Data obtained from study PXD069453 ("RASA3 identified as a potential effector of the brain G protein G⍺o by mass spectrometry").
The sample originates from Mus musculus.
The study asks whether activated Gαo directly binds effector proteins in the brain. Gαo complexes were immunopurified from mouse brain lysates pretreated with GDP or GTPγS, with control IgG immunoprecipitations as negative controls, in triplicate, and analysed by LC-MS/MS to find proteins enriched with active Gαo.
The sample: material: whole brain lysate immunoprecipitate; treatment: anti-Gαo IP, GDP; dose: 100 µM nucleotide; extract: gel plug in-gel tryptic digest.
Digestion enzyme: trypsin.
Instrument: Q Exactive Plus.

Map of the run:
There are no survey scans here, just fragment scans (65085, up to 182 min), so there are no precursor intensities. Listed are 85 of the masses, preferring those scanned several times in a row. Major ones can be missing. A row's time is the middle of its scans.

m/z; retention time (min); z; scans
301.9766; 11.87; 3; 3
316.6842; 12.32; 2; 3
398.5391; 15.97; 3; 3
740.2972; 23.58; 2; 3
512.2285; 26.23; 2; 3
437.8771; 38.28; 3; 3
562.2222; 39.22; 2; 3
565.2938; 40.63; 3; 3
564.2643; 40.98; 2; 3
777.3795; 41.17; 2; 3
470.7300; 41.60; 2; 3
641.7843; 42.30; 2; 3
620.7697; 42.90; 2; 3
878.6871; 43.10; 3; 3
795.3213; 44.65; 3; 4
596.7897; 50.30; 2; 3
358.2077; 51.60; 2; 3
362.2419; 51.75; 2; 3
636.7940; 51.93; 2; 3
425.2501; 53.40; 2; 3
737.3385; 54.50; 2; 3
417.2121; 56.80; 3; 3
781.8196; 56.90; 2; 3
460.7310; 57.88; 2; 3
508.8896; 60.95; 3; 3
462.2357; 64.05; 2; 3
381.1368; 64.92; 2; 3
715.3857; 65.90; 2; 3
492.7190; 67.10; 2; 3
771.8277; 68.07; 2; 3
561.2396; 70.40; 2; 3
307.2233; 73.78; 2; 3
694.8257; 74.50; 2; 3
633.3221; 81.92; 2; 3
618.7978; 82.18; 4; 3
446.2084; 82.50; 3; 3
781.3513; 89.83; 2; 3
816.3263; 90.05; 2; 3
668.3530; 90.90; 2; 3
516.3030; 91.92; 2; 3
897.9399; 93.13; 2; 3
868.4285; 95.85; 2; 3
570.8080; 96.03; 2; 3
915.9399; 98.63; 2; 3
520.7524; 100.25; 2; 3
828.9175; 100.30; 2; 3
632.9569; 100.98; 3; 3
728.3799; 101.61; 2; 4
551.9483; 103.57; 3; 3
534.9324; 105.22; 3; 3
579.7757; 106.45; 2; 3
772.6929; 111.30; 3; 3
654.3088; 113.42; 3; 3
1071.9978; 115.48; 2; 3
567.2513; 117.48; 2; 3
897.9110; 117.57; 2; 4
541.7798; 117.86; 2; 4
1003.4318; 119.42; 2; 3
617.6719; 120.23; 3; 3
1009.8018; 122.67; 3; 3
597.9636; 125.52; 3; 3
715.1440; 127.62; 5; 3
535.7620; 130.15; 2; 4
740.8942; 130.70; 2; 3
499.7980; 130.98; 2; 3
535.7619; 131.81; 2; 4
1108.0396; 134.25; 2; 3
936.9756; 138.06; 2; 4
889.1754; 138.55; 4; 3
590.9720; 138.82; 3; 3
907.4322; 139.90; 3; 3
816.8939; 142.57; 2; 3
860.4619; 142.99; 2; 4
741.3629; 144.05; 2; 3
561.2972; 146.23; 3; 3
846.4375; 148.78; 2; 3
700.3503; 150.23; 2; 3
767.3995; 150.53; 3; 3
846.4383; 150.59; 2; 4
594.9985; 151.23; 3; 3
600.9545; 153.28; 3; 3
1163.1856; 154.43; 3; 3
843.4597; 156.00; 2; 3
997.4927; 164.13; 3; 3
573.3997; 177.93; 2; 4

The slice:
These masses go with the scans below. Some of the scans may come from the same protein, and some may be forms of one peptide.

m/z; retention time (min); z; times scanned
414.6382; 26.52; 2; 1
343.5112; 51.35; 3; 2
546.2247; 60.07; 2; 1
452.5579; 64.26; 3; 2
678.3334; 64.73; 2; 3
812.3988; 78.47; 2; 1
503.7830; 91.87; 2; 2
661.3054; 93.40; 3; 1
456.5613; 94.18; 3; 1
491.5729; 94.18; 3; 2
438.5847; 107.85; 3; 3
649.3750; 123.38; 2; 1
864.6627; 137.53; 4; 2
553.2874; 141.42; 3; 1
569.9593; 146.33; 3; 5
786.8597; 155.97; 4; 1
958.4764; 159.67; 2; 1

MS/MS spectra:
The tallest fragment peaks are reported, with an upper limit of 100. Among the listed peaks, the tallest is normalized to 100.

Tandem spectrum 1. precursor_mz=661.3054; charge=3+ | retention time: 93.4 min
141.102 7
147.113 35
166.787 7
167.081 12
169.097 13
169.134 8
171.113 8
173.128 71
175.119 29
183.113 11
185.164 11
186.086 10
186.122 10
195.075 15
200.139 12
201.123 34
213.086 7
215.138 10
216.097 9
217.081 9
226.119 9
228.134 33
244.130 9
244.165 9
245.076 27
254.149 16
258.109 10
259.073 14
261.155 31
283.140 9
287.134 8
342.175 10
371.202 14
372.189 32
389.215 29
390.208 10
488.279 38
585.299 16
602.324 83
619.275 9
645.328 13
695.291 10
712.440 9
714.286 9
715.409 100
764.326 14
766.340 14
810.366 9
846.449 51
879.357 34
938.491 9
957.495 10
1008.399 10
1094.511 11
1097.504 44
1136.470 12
Proposed peptides:
- (+42.01)-M(+15.99)SMKEVDEQMLNVQNK [moderate, 65%]
- (+42.01)-MSM(+15.99)KEVDEQMLNVQNK [very low, 20%]
Peaks accounted for (top candidate): 147.113 y1 | 261.155 y2 | 389.215 y3 | 488.279 y4 | 602.324 y5 | 715.409 y6 | 846.449 y7 | 764.326 b6 | 879.357 b7 | 1008.399 b8 | 244.130 y2-NH3 | 371.202 y3-H2O | 372.189 y3-NH3 | 585.299 y5-NH3 | 213.086 b2-CH4SO | 259.073 b2-H2O | 200.139 int. LN-CO | 217.081 int. DE-CO | 228.134 int. LN | 245.076 int. DE | 258.109 int. EQ | 342.175 int. NVQ

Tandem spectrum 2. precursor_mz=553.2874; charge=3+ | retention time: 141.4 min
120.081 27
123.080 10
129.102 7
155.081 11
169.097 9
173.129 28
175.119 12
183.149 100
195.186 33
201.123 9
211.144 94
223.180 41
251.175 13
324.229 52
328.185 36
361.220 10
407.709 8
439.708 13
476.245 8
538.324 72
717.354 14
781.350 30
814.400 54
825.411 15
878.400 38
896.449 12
Proposed peptides:
- (+26.02)-AILVDLEPGTM(+15.99)DSVR [high, 85%]
Peaks accounted for: 175.119 y1 | 361.220 y3 | 476.245 y4 | 781.350 y7 | 878.400 y8 | 439.708 y8²⁺ | 211.144 b2 | 324.229 b3 | 538.324 b5 | 717.354 y7-CH4SO | 407.709 y8-CH4SO²⁺ | 183.149 a2 | 155.081 int. PG | 328.185 int. LVD

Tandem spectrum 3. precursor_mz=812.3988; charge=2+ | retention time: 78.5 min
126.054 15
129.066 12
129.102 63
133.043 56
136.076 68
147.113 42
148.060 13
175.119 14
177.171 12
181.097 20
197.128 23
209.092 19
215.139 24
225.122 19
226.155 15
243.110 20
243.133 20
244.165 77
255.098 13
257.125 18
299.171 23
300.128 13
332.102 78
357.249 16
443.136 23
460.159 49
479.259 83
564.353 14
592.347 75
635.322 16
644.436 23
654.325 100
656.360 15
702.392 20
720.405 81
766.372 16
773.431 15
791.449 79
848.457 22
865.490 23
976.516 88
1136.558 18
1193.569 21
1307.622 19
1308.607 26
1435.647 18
Proposed peptides:
- EIVHIQAGQC(+57.02)GNQIG [low, 50%]
- EIVHLQAGQC(+57.02)GNQIG [low, 50%]
Peaks accounted for (top candidate): 243.133 b2 | 479.259 b4 | 592.347 b5 | 720.405 b6 | 791.449 b7 | 848.457 b8 | 976.516 b9 | 1136.558 b10 | 1193.569 b11 | 1307.622 b12 | 1435.647 b13 | 299.171 y3-H2O | 225.122 b2-H2O | 702.392 b6-H2O | 773.431 b7-H2O | 766.372 b14-NH3²⁺ | 215.139 a2 | 564.353 a5 | 129.066 int. AG | 243.110 int. NQ | 257.125 int. QAG | 300.128 int. GNQ | 332.102 int. C(+57.02)GN | 460.159 int. QC(+57.02)GN | 133.043 Imm-C(cam)

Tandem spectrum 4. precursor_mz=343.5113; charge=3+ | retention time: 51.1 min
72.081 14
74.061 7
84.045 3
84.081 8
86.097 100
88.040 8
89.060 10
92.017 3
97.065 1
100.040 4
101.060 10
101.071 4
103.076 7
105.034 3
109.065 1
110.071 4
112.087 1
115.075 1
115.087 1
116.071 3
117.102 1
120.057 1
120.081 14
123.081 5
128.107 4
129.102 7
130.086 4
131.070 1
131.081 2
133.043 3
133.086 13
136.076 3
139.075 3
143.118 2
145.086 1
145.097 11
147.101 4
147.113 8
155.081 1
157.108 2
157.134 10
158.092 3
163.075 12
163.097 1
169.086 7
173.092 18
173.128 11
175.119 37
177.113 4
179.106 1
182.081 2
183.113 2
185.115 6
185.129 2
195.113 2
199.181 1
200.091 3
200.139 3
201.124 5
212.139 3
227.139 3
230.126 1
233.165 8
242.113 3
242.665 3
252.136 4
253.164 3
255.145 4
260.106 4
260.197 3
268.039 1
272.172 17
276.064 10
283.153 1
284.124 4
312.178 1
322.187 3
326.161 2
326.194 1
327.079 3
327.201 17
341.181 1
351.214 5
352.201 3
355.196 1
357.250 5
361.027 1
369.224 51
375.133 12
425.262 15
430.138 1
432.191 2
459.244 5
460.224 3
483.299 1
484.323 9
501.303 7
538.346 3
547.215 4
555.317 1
Proposed peptides:
- TAVC(+57.02)DIPPR [very high, 99%]
Peaks accounted for: 175.119 y1 | 272.172 y2 | 369.224 y3 | 185.115 y3²⁺ | 173.092 b2 | 432.191 b4 | 547.215 b5 | 157.108 y1-H2O | 158.092 y1-NH3 | 255.145 y2-NH3 | 351.214 y3-H2O | 352.201 y3-NH3 | 155.081 b2-H2O | 74.061 a1 | 145.097 a2 | 195.113 int. PP | 260.106 int. VC(+57.02) | 276.064 int. C(+57.02)D | 375.133 int. VC(+57.02)D | 72.081 Imm-V | 86.097 Imm-L/I | 88.040 Imm-D | 112.087 Imm-R-NH3 | 133.043 Imm-C(cam)

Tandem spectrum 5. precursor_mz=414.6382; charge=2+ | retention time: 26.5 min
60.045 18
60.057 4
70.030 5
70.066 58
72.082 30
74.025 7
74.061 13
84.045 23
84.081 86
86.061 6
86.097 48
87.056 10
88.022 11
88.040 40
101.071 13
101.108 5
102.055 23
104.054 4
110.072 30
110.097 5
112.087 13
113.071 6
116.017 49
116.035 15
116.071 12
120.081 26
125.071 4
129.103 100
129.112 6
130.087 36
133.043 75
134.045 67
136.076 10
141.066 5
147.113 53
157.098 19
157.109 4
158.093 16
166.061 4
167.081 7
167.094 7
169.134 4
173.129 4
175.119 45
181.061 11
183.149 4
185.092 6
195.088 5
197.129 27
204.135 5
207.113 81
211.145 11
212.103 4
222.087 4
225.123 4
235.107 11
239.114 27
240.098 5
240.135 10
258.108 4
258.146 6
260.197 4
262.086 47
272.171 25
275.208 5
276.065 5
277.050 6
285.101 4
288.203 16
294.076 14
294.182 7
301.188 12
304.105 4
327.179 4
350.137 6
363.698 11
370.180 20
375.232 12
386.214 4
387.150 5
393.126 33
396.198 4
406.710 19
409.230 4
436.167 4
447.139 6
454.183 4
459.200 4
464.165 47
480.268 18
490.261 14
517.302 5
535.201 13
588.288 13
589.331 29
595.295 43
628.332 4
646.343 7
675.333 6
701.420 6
Proposed peptides:
- NM(+15.99)MAAC(+57.02)D [moderate, 65%]
Peaks accounted for: 134.045 y1 | 294.076 y2 | 262.086 b2 | 393.126 b3 | 464.165 b4 | 535.201 b5 | 116.035 y1-H2O | 276.065 y2-H2O | 447.139 b4-NH3 | 87.056 a1 | 436.167 a4 | 88.040 Imm-D | 104.054 Imm-M | 133.043 Imm-C(cam)

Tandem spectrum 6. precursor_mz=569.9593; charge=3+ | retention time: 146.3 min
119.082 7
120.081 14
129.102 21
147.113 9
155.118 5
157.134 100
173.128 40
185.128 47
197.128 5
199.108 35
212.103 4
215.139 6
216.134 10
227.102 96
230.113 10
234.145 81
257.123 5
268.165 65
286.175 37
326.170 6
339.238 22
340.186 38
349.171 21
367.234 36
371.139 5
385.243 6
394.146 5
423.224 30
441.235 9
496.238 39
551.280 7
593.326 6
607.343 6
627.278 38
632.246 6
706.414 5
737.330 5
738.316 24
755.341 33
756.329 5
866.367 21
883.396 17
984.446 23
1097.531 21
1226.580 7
Proposed peptides:
- ALTVPELTQQMFDSK [very high, 99%]
Peaks accounted for: 147.113 y1 | 234.145 y2 | 349.171 y3 | 496.238 y4 | 627.278 y5 | 755.341 y6 | 883.396 y7 | 984.446 y8 | 1097.531 y9 | 1226.580 y10 | 185.128 b2 | 286.175 b3 | 385.243 b4 | 129.102 y1-H2O | 216.134 y2-H2O | 737.330 y6-H2O | 738.316 y6-NH3 | 866.367 y7-NH3 | 268.165 b3-H2O | 367.234 b4-H2O | 593.326 b6-H2O | 706.414 b7-H2O | 157.134 a2 | 197.128 int. VP | 199.108 int. PE-CO | 212.103 int. TQ-H2O | 215.139 int. LT | 227.102 int. PE | 230.113 int. TQ | 257.123 int. QQ | 326.170 int. VPE | 340.186 int. PEL | 394.146 int. MFD | 441.235 int. PELT | 120.081 Imm-F

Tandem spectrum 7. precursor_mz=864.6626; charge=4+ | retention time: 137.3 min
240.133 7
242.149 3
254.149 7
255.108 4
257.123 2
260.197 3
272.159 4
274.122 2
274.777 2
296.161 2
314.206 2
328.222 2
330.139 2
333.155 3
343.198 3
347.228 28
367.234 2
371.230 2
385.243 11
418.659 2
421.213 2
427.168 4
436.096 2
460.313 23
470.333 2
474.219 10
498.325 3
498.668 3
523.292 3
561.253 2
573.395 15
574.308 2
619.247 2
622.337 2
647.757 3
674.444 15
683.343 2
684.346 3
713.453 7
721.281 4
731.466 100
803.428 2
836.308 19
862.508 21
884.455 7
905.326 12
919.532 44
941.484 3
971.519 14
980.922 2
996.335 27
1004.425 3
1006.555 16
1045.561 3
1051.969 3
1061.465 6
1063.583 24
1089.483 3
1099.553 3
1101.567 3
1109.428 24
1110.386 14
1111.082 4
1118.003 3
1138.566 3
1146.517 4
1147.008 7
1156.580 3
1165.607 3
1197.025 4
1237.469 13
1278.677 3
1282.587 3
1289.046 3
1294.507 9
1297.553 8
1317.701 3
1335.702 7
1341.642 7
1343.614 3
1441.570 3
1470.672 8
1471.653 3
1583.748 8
Proposed peptides:
- KESESC(+57.02)DC(+57.02)LQGFQLTHSLGGGTGSGMGTLLISK [very high, 99%]
Peaks accounted for: 347.228 y3 | 460.313 y4 | 573.395 y5 | 674.444 y6 | 731.466 y7 | 862.508 y8 | 919.532 y9 | 1006.555 y10 | 1063.583 y11 | 1278.677 y14 | 1335.702 y15 | 474.219 b4 | 561.253 b5 | 721.281 b6 | 836.308 b7 | 418.659 b7²⁺ | 996.335 b8 | 498.668 b8²⁺ | 1109.428 b9 | 1237.469 b10 | 619.247 b10²⁺ | 1294.507 b11 | 647.757 b11²⁺ | 1441.570 b12 | 1004.425 b17²⁺ | 1089.483 b19²⁺ | 1118.003 b20²⁺ | 1146.517 b21²⁺ | 1197.025 b22²⁺ | 1297.553 b25²⁺ | 713.453 y7-H2O | 1045.561 y11-H2O | 523.292 y11-H2O²⁺ | 574.308 y12-NH3²⁺ | 1317.701 y15-H2O | 1101.567 y23-NH3²⁺ | 1165.607 y24-NH3²⁺ | 240.133 b2-H2O | 1051.969 b18-H2O²⁺ | 1289.046 b25-NH3²⁺ | 242.149 int. LQ | 254.149 int. GTL-H2O | 272.159 int. GTL | 274.122 int. C(+57.02)L | 314.206 int. LIS | 328.222 int. TLL | 333.155 int. QGF | 343.198 int. QLT | 385.243 int. GTLL | 436.096 int. C(+57.02)DC(+57.02)

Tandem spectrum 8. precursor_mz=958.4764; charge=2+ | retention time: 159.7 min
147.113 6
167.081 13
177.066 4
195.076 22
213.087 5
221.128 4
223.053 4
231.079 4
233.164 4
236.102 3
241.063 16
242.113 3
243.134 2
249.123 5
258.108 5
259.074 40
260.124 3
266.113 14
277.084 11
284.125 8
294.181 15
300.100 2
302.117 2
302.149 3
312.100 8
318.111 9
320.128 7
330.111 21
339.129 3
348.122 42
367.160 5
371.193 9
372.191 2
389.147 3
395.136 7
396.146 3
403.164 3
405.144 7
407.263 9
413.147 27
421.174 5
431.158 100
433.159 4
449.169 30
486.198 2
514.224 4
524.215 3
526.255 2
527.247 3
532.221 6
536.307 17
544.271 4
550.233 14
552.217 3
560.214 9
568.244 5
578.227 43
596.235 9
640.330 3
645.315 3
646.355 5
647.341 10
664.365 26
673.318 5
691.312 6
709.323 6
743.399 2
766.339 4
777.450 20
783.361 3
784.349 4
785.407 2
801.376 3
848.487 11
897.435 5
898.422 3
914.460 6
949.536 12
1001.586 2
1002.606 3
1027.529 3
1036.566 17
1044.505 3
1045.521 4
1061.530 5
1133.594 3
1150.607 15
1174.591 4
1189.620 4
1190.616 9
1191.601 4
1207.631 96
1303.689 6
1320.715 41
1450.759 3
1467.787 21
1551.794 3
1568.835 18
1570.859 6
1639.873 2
Proposed peptides:
- (+42.01)-M(+15.99)SATFIGNSTAIQELFK [high, 90%]
Peaks accounted for: 147.113 y1 | 294.181 y2 | 407.263 y3 | 536.307 y4 | 664.365 y5 | 777.450 y6 | 848.487 y7 | 949.536 y8 | 1036.566 y9 | 1150.607 y10 | 1207.631 y11 | 1320.715 y12 | 1467.787 y13 | 1568.835 y14 | 1639.873 y15 | 277.084 b2 | 348.122 b3 | 449.169 b4 | 596.235 b5 | 709.323 b6 | 766.339 b7 | 646.355 y5-H2O | 647.341 y5-NH3 | 1189.620 y11-H2O | 1303.689 y12-NH3 | 1450.759 y13-NH3 | 1551.794 y14-NH3 | 213.087 b2-CH4SO | 259.074 b2-H2O | 284.125 b3-CH4SO | 330.111 b3-H2O | 431.158 b4-H2O | 578.227 b5-H2O | 691.312 b6-H2O | 320.128 a3 | 421.174 a4 | 568.244 a5 | 221.128 int. TF-CO | 242.113 int. SAT-H2O | 243.134 int. EL | 249.123 int. TF | 258.108 int. QE | 260.124 int. SAT | 371.193 int. IQE

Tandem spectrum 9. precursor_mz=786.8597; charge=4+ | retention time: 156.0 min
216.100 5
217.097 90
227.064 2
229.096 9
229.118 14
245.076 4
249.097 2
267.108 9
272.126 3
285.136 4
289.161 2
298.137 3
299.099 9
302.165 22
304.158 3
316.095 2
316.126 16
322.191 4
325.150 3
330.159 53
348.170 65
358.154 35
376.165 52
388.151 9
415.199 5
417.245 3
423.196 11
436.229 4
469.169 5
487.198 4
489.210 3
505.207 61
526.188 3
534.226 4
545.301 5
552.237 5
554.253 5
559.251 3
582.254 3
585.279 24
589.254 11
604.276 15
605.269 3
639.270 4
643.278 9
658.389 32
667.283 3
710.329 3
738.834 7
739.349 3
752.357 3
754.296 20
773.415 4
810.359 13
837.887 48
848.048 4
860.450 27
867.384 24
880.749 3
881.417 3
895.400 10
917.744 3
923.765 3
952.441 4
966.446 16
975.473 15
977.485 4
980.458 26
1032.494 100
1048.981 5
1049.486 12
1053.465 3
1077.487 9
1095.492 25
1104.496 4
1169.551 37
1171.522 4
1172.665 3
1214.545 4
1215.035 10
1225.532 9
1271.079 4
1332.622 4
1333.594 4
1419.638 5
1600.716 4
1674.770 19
Proposed peptides:
- (+42.01)-FWEVISDEHGIDPTGSYHGDSDLQLER [high, 85%]
Peaks accounted for: 304.158 y2 | 417.245 y3 | 545.301 y4 | 658.389 y5 | 773.415 y6 | 860.450 y7 | 975.473 y8 | 1032.494 y9 | 1169.551 y10 | 585.279 y10²⁺ | 1332.622 y11 | 1419.638 y12 | 710.329 y12²⁺ | 738.834 y13²⁺ | 1674.770 y15 | 837.887 y15²⁺ | 895.400 y16²⁺ | 980.458 y18²⁺ | 1048.981 y19²⁺ | 1214.545 y22²⁺ | 1271.079 y23²⁺ | 880.749 y24³⁺ | 923.765 y25³⁺ | 376.165 b2 | 505.207 b3 | 604.276 b4 | 867.384 b23³⁺ | 1104.496 y20-H2O²⁺ | 358.154 b2-H2O | 487.198 b3-H2O | 348.170 a2 | 227.064 int. DE-H2O | 229.118 int. EV | 245.076 int. DE | 249.097 int. EH-H2O | 267.108 int. EH | 316.126 int. WE | 415.199 int. WEV | 423.196 int. HGID | 469.169 int. SDEH | 643.278 int. PTGSYH

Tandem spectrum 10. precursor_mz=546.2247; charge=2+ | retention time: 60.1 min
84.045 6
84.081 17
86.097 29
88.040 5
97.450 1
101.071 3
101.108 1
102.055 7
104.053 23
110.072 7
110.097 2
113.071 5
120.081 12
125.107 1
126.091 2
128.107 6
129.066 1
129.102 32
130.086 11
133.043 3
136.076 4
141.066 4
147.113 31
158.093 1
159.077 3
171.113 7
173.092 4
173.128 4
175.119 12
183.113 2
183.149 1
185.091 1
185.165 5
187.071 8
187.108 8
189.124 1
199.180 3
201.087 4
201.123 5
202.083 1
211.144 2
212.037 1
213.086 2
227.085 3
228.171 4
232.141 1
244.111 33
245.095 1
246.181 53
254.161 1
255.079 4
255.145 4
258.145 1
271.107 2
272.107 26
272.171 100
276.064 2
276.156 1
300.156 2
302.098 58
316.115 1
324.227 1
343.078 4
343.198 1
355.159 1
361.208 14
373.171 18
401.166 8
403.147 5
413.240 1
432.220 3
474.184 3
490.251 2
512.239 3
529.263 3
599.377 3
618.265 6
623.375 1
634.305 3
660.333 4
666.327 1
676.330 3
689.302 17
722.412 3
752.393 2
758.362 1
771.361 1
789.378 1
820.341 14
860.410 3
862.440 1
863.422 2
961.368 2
Proposed peptides:
- (+26.02)-NMMAAC(+57.02)DPR [high, 85%]
Peaks accounted for: 175.119 y1 | 272.171 y2 | 618.265 y5 | 689.302 y6 | 820.341 y7 | 141.066 b1 | 272.107 b2 | 403.147 b3 | 474.184 b4 | 158.093 y1-NH3 | 254.161 y2-H2O | 255.145 y2-NH3 | 255.079 b2-NH3 | 113.071 a1 | 244.111 a2 | 88.040 Imm-D | 104.053 Imm-M | 133.043 Imm-C(cam)

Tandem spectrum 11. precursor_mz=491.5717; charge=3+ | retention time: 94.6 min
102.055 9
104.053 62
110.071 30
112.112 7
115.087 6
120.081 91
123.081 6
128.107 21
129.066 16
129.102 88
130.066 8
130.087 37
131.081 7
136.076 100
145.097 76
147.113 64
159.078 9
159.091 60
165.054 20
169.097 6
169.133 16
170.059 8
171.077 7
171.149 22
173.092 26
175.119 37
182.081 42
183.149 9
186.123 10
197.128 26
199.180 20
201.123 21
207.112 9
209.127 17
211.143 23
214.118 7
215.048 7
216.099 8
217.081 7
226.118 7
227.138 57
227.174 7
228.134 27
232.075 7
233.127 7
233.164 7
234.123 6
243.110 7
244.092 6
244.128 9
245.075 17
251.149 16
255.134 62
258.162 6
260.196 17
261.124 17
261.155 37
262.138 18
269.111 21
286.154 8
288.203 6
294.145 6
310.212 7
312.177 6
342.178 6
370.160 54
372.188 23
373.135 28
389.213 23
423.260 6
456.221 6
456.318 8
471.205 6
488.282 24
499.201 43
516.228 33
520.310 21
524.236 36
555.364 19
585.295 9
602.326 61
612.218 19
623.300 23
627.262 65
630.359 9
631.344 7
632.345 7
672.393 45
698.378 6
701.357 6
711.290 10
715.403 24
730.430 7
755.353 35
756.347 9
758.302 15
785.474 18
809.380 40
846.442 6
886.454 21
Proposed peptides:
- (+26.02)-EVDEQMLNVQNK [high, 90%]
Peaks accounted for: 147.113 y1 | 261.155 y2 | 131.081 y2²⁺ | 389.213 y3 | 488.282 y4 | 602.326 y5 | 715.403 y6 | 846.442 y7 | 255.134 b2 | 370.160 b3 | 499.201 b4 | 627.262 b5 | 758.302 b6 | 129.102 y1-H2O | 130.087 y1-NH3 | 244.128 y2-NH3 | 372.188 y3-NH3 | 585.295 y5-NH3 | 698.378 y6-NH3 | 227.138 a2 | 471.205 a4 | 342.178 int. NVQ | 373.135 int. DEQ | 456.221 int. NVQN | 102.055 Imm-E | 104.053 Imm-M

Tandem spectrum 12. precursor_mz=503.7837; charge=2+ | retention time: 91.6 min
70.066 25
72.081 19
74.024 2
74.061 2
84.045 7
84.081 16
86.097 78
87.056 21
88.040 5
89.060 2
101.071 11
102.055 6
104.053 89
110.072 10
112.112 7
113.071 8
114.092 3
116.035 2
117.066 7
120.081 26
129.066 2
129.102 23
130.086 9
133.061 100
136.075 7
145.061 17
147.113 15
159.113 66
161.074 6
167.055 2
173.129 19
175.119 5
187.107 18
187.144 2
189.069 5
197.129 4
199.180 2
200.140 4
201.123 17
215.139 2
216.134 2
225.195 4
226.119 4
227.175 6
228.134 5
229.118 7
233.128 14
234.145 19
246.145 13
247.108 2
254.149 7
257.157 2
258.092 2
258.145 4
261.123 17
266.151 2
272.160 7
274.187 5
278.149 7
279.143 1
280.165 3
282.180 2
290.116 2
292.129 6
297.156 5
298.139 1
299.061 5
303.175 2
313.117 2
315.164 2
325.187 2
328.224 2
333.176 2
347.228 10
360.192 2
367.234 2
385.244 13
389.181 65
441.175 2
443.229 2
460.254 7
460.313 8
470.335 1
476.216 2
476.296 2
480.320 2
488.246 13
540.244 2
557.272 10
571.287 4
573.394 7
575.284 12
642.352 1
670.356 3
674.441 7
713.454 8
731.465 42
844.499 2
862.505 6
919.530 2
Relative to scan 7, the neutral mass is about 2449.07 Da lighter. Shared peaks include that scan's y3, y4, y5, y6, y7, y8 and y9.
Proposed peptides:
- SGMGTLLISK [very high, 99%]
Peaks accounted for: 147.113 y1 | 234.145 y2 | 347.228 y3 | 460.313 y4 | 573.394 y5 | 674.441 y6 | 731.465 y7 | 862.505 y8 | 919.530 y9 | 145.061 b2 | 129.102 y1-H2O | 130.086 y1-NH3 | 216.134 y2-H2O | 713.454 y7-H2O | 844.499 y8-H2O | 258.092 b3-H2O | 117.066 a2 | 254.149 int. GTL-H2O | 272.160 int. GTL | 290.116 int. MGT | 328.224 int. TLL | 385.244 int. GTLL | 74.061 Imm-T | 84.081 Imm-K-NH3 | 86.097 Imm-L/I | 104.053 Imm-M

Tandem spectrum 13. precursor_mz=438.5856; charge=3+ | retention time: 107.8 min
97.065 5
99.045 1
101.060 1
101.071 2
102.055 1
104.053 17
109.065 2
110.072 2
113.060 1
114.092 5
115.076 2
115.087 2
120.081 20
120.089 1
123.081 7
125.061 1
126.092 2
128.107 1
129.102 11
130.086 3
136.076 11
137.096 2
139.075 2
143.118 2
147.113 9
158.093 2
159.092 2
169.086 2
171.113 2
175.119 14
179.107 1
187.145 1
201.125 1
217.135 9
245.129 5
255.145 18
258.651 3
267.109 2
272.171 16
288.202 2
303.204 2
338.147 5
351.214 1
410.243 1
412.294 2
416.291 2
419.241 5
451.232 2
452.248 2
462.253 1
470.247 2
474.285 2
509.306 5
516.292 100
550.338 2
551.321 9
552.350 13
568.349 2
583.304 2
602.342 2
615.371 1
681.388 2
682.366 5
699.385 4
Proposed peptides:
- (+42.01)-KLAVNMVPFPR [low, 60%]
Peaks accounted for: 175.119 y1 | 272.171 y2 | 419.241 y3 | 516.292 y4 | 258.651 y4²⁺ | 615.371 y5 | 171.113 b1 | 568.349 b5 | 699.385 b6 | 158.093 y1-NH3 | 255.145 y2-NH3 | 550.338 b5-H2O | 551.321 b5-NH3 | 681.388 b6-H2O | 682.366 b6-NH3 | 143.118 a1 | 217.135 int. PF-CO | 245.129 int. PF | 104.053 Imm-M | 120.081 Imm-F

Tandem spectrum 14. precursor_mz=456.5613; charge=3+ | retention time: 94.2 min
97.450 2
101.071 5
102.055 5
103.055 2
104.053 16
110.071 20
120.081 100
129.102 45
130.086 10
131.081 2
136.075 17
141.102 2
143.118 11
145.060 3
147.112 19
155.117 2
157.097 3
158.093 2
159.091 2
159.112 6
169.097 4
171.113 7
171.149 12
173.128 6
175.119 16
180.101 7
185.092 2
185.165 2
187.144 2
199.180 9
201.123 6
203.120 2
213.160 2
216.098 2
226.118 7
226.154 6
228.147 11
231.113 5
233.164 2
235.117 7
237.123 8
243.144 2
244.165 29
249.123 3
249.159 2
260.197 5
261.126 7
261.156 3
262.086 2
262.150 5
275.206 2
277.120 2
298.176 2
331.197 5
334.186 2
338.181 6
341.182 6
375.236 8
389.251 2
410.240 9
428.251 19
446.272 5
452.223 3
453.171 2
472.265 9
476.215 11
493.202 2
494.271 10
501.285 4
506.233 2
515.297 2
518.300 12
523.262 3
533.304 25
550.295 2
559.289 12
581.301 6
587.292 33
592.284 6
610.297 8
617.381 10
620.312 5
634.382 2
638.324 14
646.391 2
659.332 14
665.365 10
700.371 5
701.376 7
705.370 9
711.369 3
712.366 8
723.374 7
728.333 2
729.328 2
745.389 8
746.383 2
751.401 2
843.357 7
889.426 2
Proposed peptides:
- IM(+15.99)NTFSVMPSPK [very high, 99%]
Peaks accounted for: 147.112 y1 | 244.165 y2 | 331.197 y3 | 428.251 y4 | 559.289 y5 | 745.389 y7 | 261.126 b2 | 476.215 b4 | 129.102 y1-H2O | 130.086 y1-NH3 | 226.154 y2-H2O | 157.097 y3-H2O²⁺ | 410.240 y4-H2O | 104.053 Imm-M | 120.081 Imm-F
Likely also present: RAPFDLFENKK (3+), giving 228.147 b2 | 275.206 y2 | 389.251 y3 | 472.265 b4 | 587.292 b5 | 665.365 y5 | 700.371 b6

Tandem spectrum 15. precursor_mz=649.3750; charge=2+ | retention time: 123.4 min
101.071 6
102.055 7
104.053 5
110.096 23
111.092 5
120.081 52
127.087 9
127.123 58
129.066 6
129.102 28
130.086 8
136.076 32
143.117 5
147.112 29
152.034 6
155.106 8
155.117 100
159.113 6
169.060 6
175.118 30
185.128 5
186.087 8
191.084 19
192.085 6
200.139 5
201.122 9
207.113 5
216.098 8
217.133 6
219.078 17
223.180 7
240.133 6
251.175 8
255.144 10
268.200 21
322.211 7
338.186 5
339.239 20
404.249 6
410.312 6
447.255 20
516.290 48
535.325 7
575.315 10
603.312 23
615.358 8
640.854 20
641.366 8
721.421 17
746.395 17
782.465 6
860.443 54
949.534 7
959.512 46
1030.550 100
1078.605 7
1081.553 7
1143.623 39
Proposed peptides:
- (+26.02)-KLAVNMVPFPR [high, 90%]
Peaks accounted for: 175.118 y1 | 516.290 y4 | 615.358 y5 | 746.395 y6 | 860.443 y7 | 959.512 y8 | 1030.550 y9 | 1143.623 y10 | 155.117 b1 | 268.200 b2 | 339.239 b3 | 782.465 b7 | 255.144 y2-NH3 | 251.175 b2-NH3 | 322.211 b3-NH3 | 535.325 b5-NH3 | 127.123 a1 | 640.854 p-NH3²⁺ | 185.128 int. LA | 104.053 Imm-M | 120.081 Imm-F

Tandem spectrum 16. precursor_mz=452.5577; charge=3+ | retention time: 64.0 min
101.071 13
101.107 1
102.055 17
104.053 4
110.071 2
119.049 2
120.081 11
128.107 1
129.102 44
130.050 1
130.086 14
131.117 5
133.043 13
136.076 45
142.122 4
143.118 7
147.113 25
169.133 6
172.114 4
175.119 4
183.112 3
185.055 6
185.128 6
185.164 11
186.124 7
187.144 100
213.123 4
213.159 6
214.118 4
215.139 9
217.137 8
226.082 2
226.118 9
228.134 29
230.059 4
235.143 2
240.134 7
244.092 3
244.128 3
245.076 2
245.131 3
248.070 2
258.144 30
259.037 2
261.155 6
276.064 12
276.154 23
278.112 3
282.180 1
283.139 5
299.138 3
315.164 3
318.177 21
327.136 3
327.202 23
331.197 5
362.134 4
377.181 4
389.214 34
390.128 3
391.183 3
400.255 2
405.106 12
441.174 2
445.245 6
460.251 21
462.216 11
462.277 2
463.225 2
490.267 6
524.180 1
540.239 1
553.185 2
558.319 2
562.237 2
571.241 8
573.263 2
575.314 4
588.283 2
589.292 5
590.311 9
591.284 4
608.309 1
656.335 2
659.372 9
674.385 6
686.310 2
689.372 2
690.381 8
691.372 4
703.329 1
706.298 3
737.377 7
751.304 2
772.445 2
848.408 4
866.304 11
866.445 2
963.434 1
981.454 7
Proposed peptides:
- INVYYNEAAGNK [very high, 99%]
Peaks accounted for: 147.113 y1 | 261.155 y2 | 318.177 y3 | 389.214 y4 | 460.251 y5 | 589.292 y6 | 703.329 y7 | 228.134 b2 | 327.202 b3 | 490.267 b4 | 129.102 y1-H2O | 130.086 y1-NH3 | 244.128 y2-NH3 | 686.310 y7-NH3 | 377.181 int. NVY | 441.174 int. YYN | 101.107 Imm-K | 102.055 Imm-E | 136.076 Imm-Y

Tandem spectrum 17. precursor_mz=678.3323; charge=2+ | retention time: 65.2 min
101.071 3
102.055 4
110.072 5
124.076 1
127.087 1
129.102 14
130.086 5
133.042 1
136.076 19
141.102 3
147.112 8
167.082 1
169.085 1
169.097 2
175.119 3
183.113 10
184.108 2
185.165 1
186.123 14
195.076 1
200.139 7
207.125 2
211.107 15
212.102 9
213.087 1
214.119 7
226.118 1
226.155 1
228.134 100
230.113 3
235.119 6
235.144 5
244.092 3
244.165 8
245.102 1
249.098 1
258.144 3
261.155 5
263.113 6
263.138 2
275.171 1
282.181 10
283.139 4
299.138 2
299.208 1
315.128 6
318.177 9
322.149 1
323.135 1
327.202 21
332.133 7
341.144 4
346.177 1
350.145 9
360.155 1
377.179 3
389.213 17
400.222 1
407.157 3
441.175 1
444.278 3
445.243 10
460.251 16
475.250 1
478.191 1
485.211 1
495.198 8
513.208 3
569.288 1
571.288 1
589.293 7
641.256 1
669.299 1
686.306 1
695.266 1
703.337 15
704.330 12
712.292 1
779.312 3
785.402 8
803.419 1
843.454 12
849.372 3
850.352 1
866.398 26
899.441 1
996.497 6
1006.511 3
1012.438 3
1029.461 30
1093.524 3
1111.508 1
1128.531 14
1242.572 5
The same neutral mass as scan 16, in a different charge state. Recurring here: scan 16's b3, y1, y2, y3, y4, y5, y6 and y7.
Proposed peptides:
- INVYYNEAAGNK [very high, 99%]
Peaks accounted for: 147.112 y1 | 261.155 y2 | 318.177 y3 | 389.213 y4 | 460.251 y5 | 589.293 y6 | 703.337 y7 | 866.398 y8 | 1029.461 y9 | 1128.531 y10 | 1242.572 y11 | 228.134 b2 | 327.202 b3 | 129.102 y1-H2O | 130.086 y1-NH3 | 571.288 y6-H2O | 686.306 y7-NH3 | 849.372 y8-NH3 | 1012.438 y9-NH3 | 1111.508 y10-NH3 | 211.107 b2-NH3 | 200.139 a2 | 299.208 a3 | 186.123 int. NV-CO | 214.119 int. NV | 235.144 int. VY-CO | 244.092 int. NE | 263.138 int. VY | 315.128 int. NEA | 377.179 int. NVY | 407.157 int. YNE | 441.175 int. YYN | 478.191 int. YNEA | 102.055 Imm-E | 136.076 Imm-Y

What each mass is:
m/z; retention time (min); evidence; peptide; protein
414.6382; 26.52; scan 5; NM(+15.99)MAAC(+57.02)D (uncertain); Tubb2a (or a close relative), if the peptide is right
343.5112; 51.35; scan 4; TAVC(+57.02)DIPPR; Tubb2a (or a close relative)
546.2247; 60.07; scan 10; (+26.02)-NMMAAC(+57.02)DPR; Tubb2a (or a close relative)
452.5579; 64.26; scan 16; INVYYNEAAGNK; Tubb2a
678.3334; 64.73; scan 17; INVYYNEAAGNK; Tubb2a
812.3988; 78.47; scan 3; EIVHIQAGQC(+57.02)GNQIG (I or L uncertain); Tubb2a (or a close relative)
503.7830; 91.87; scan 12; SGMGTLLISK; Tubb2a (or a close relative)
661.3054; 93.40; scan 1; (+42.01)-M(+15.99)SMKEVDEQMLNVQNK (site uncertain); Tubb2a (or a close relative)
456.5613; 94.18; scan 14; IM(+15.99)NTFSVMPSPK; Tubb2a (or a close relative)
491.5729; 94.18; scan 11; (+26.02)-EVDEQMLNVQNK; Tubb2a (or a close relative)
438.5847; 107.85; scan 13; (+42.01)-KLAVNMVPFPR (uncertain); Tubb2a (or a close relative), if the peptide is right
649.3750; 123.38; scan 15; (+26.02)-KLAVNMVPFPR; Tubb2a (or a close relative)
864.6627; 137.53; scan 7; KESESC(+57.02)DC(+57.02)LQGFQLTHSLGGGTGSGMGTLLISK; Tubb2a (or a close relative)
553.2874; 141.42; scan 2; (+26.02)-AILVDLEPGTM(+15.99)DSVR; Tubb2a (or a close relative)
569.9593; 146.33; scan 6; ALTVPELTQQMFDSK; Tubb2a (or a close relative)
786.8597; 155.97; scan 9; (+42.01)-FWEVISDEHGIDPTGSYHGDSDLQLER; Tubb2a (or a close relative)
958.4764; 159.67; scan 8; (+42.01)-M(+15.99)SATFIGNSTAIQELFK; Tubb2a (or a close relative)

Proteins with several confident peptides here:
- Scans 1, 2, 3, 4, 6, 7, 8, 9, 10, 11, 12, 14, 15, 16 and 17: 14 peptides of Tubulin beta-2A chain (Tubb2a, Q7TMM9). These scans cover residues 3-17, 20-58, 63-77, 122-154, 163-174, 252-262, 283-306, 321-336, 351-359 and 363-379 of its 445 residues. 13 of the peptides could also come from a close relative. Scans 5 and 13 may belong here too.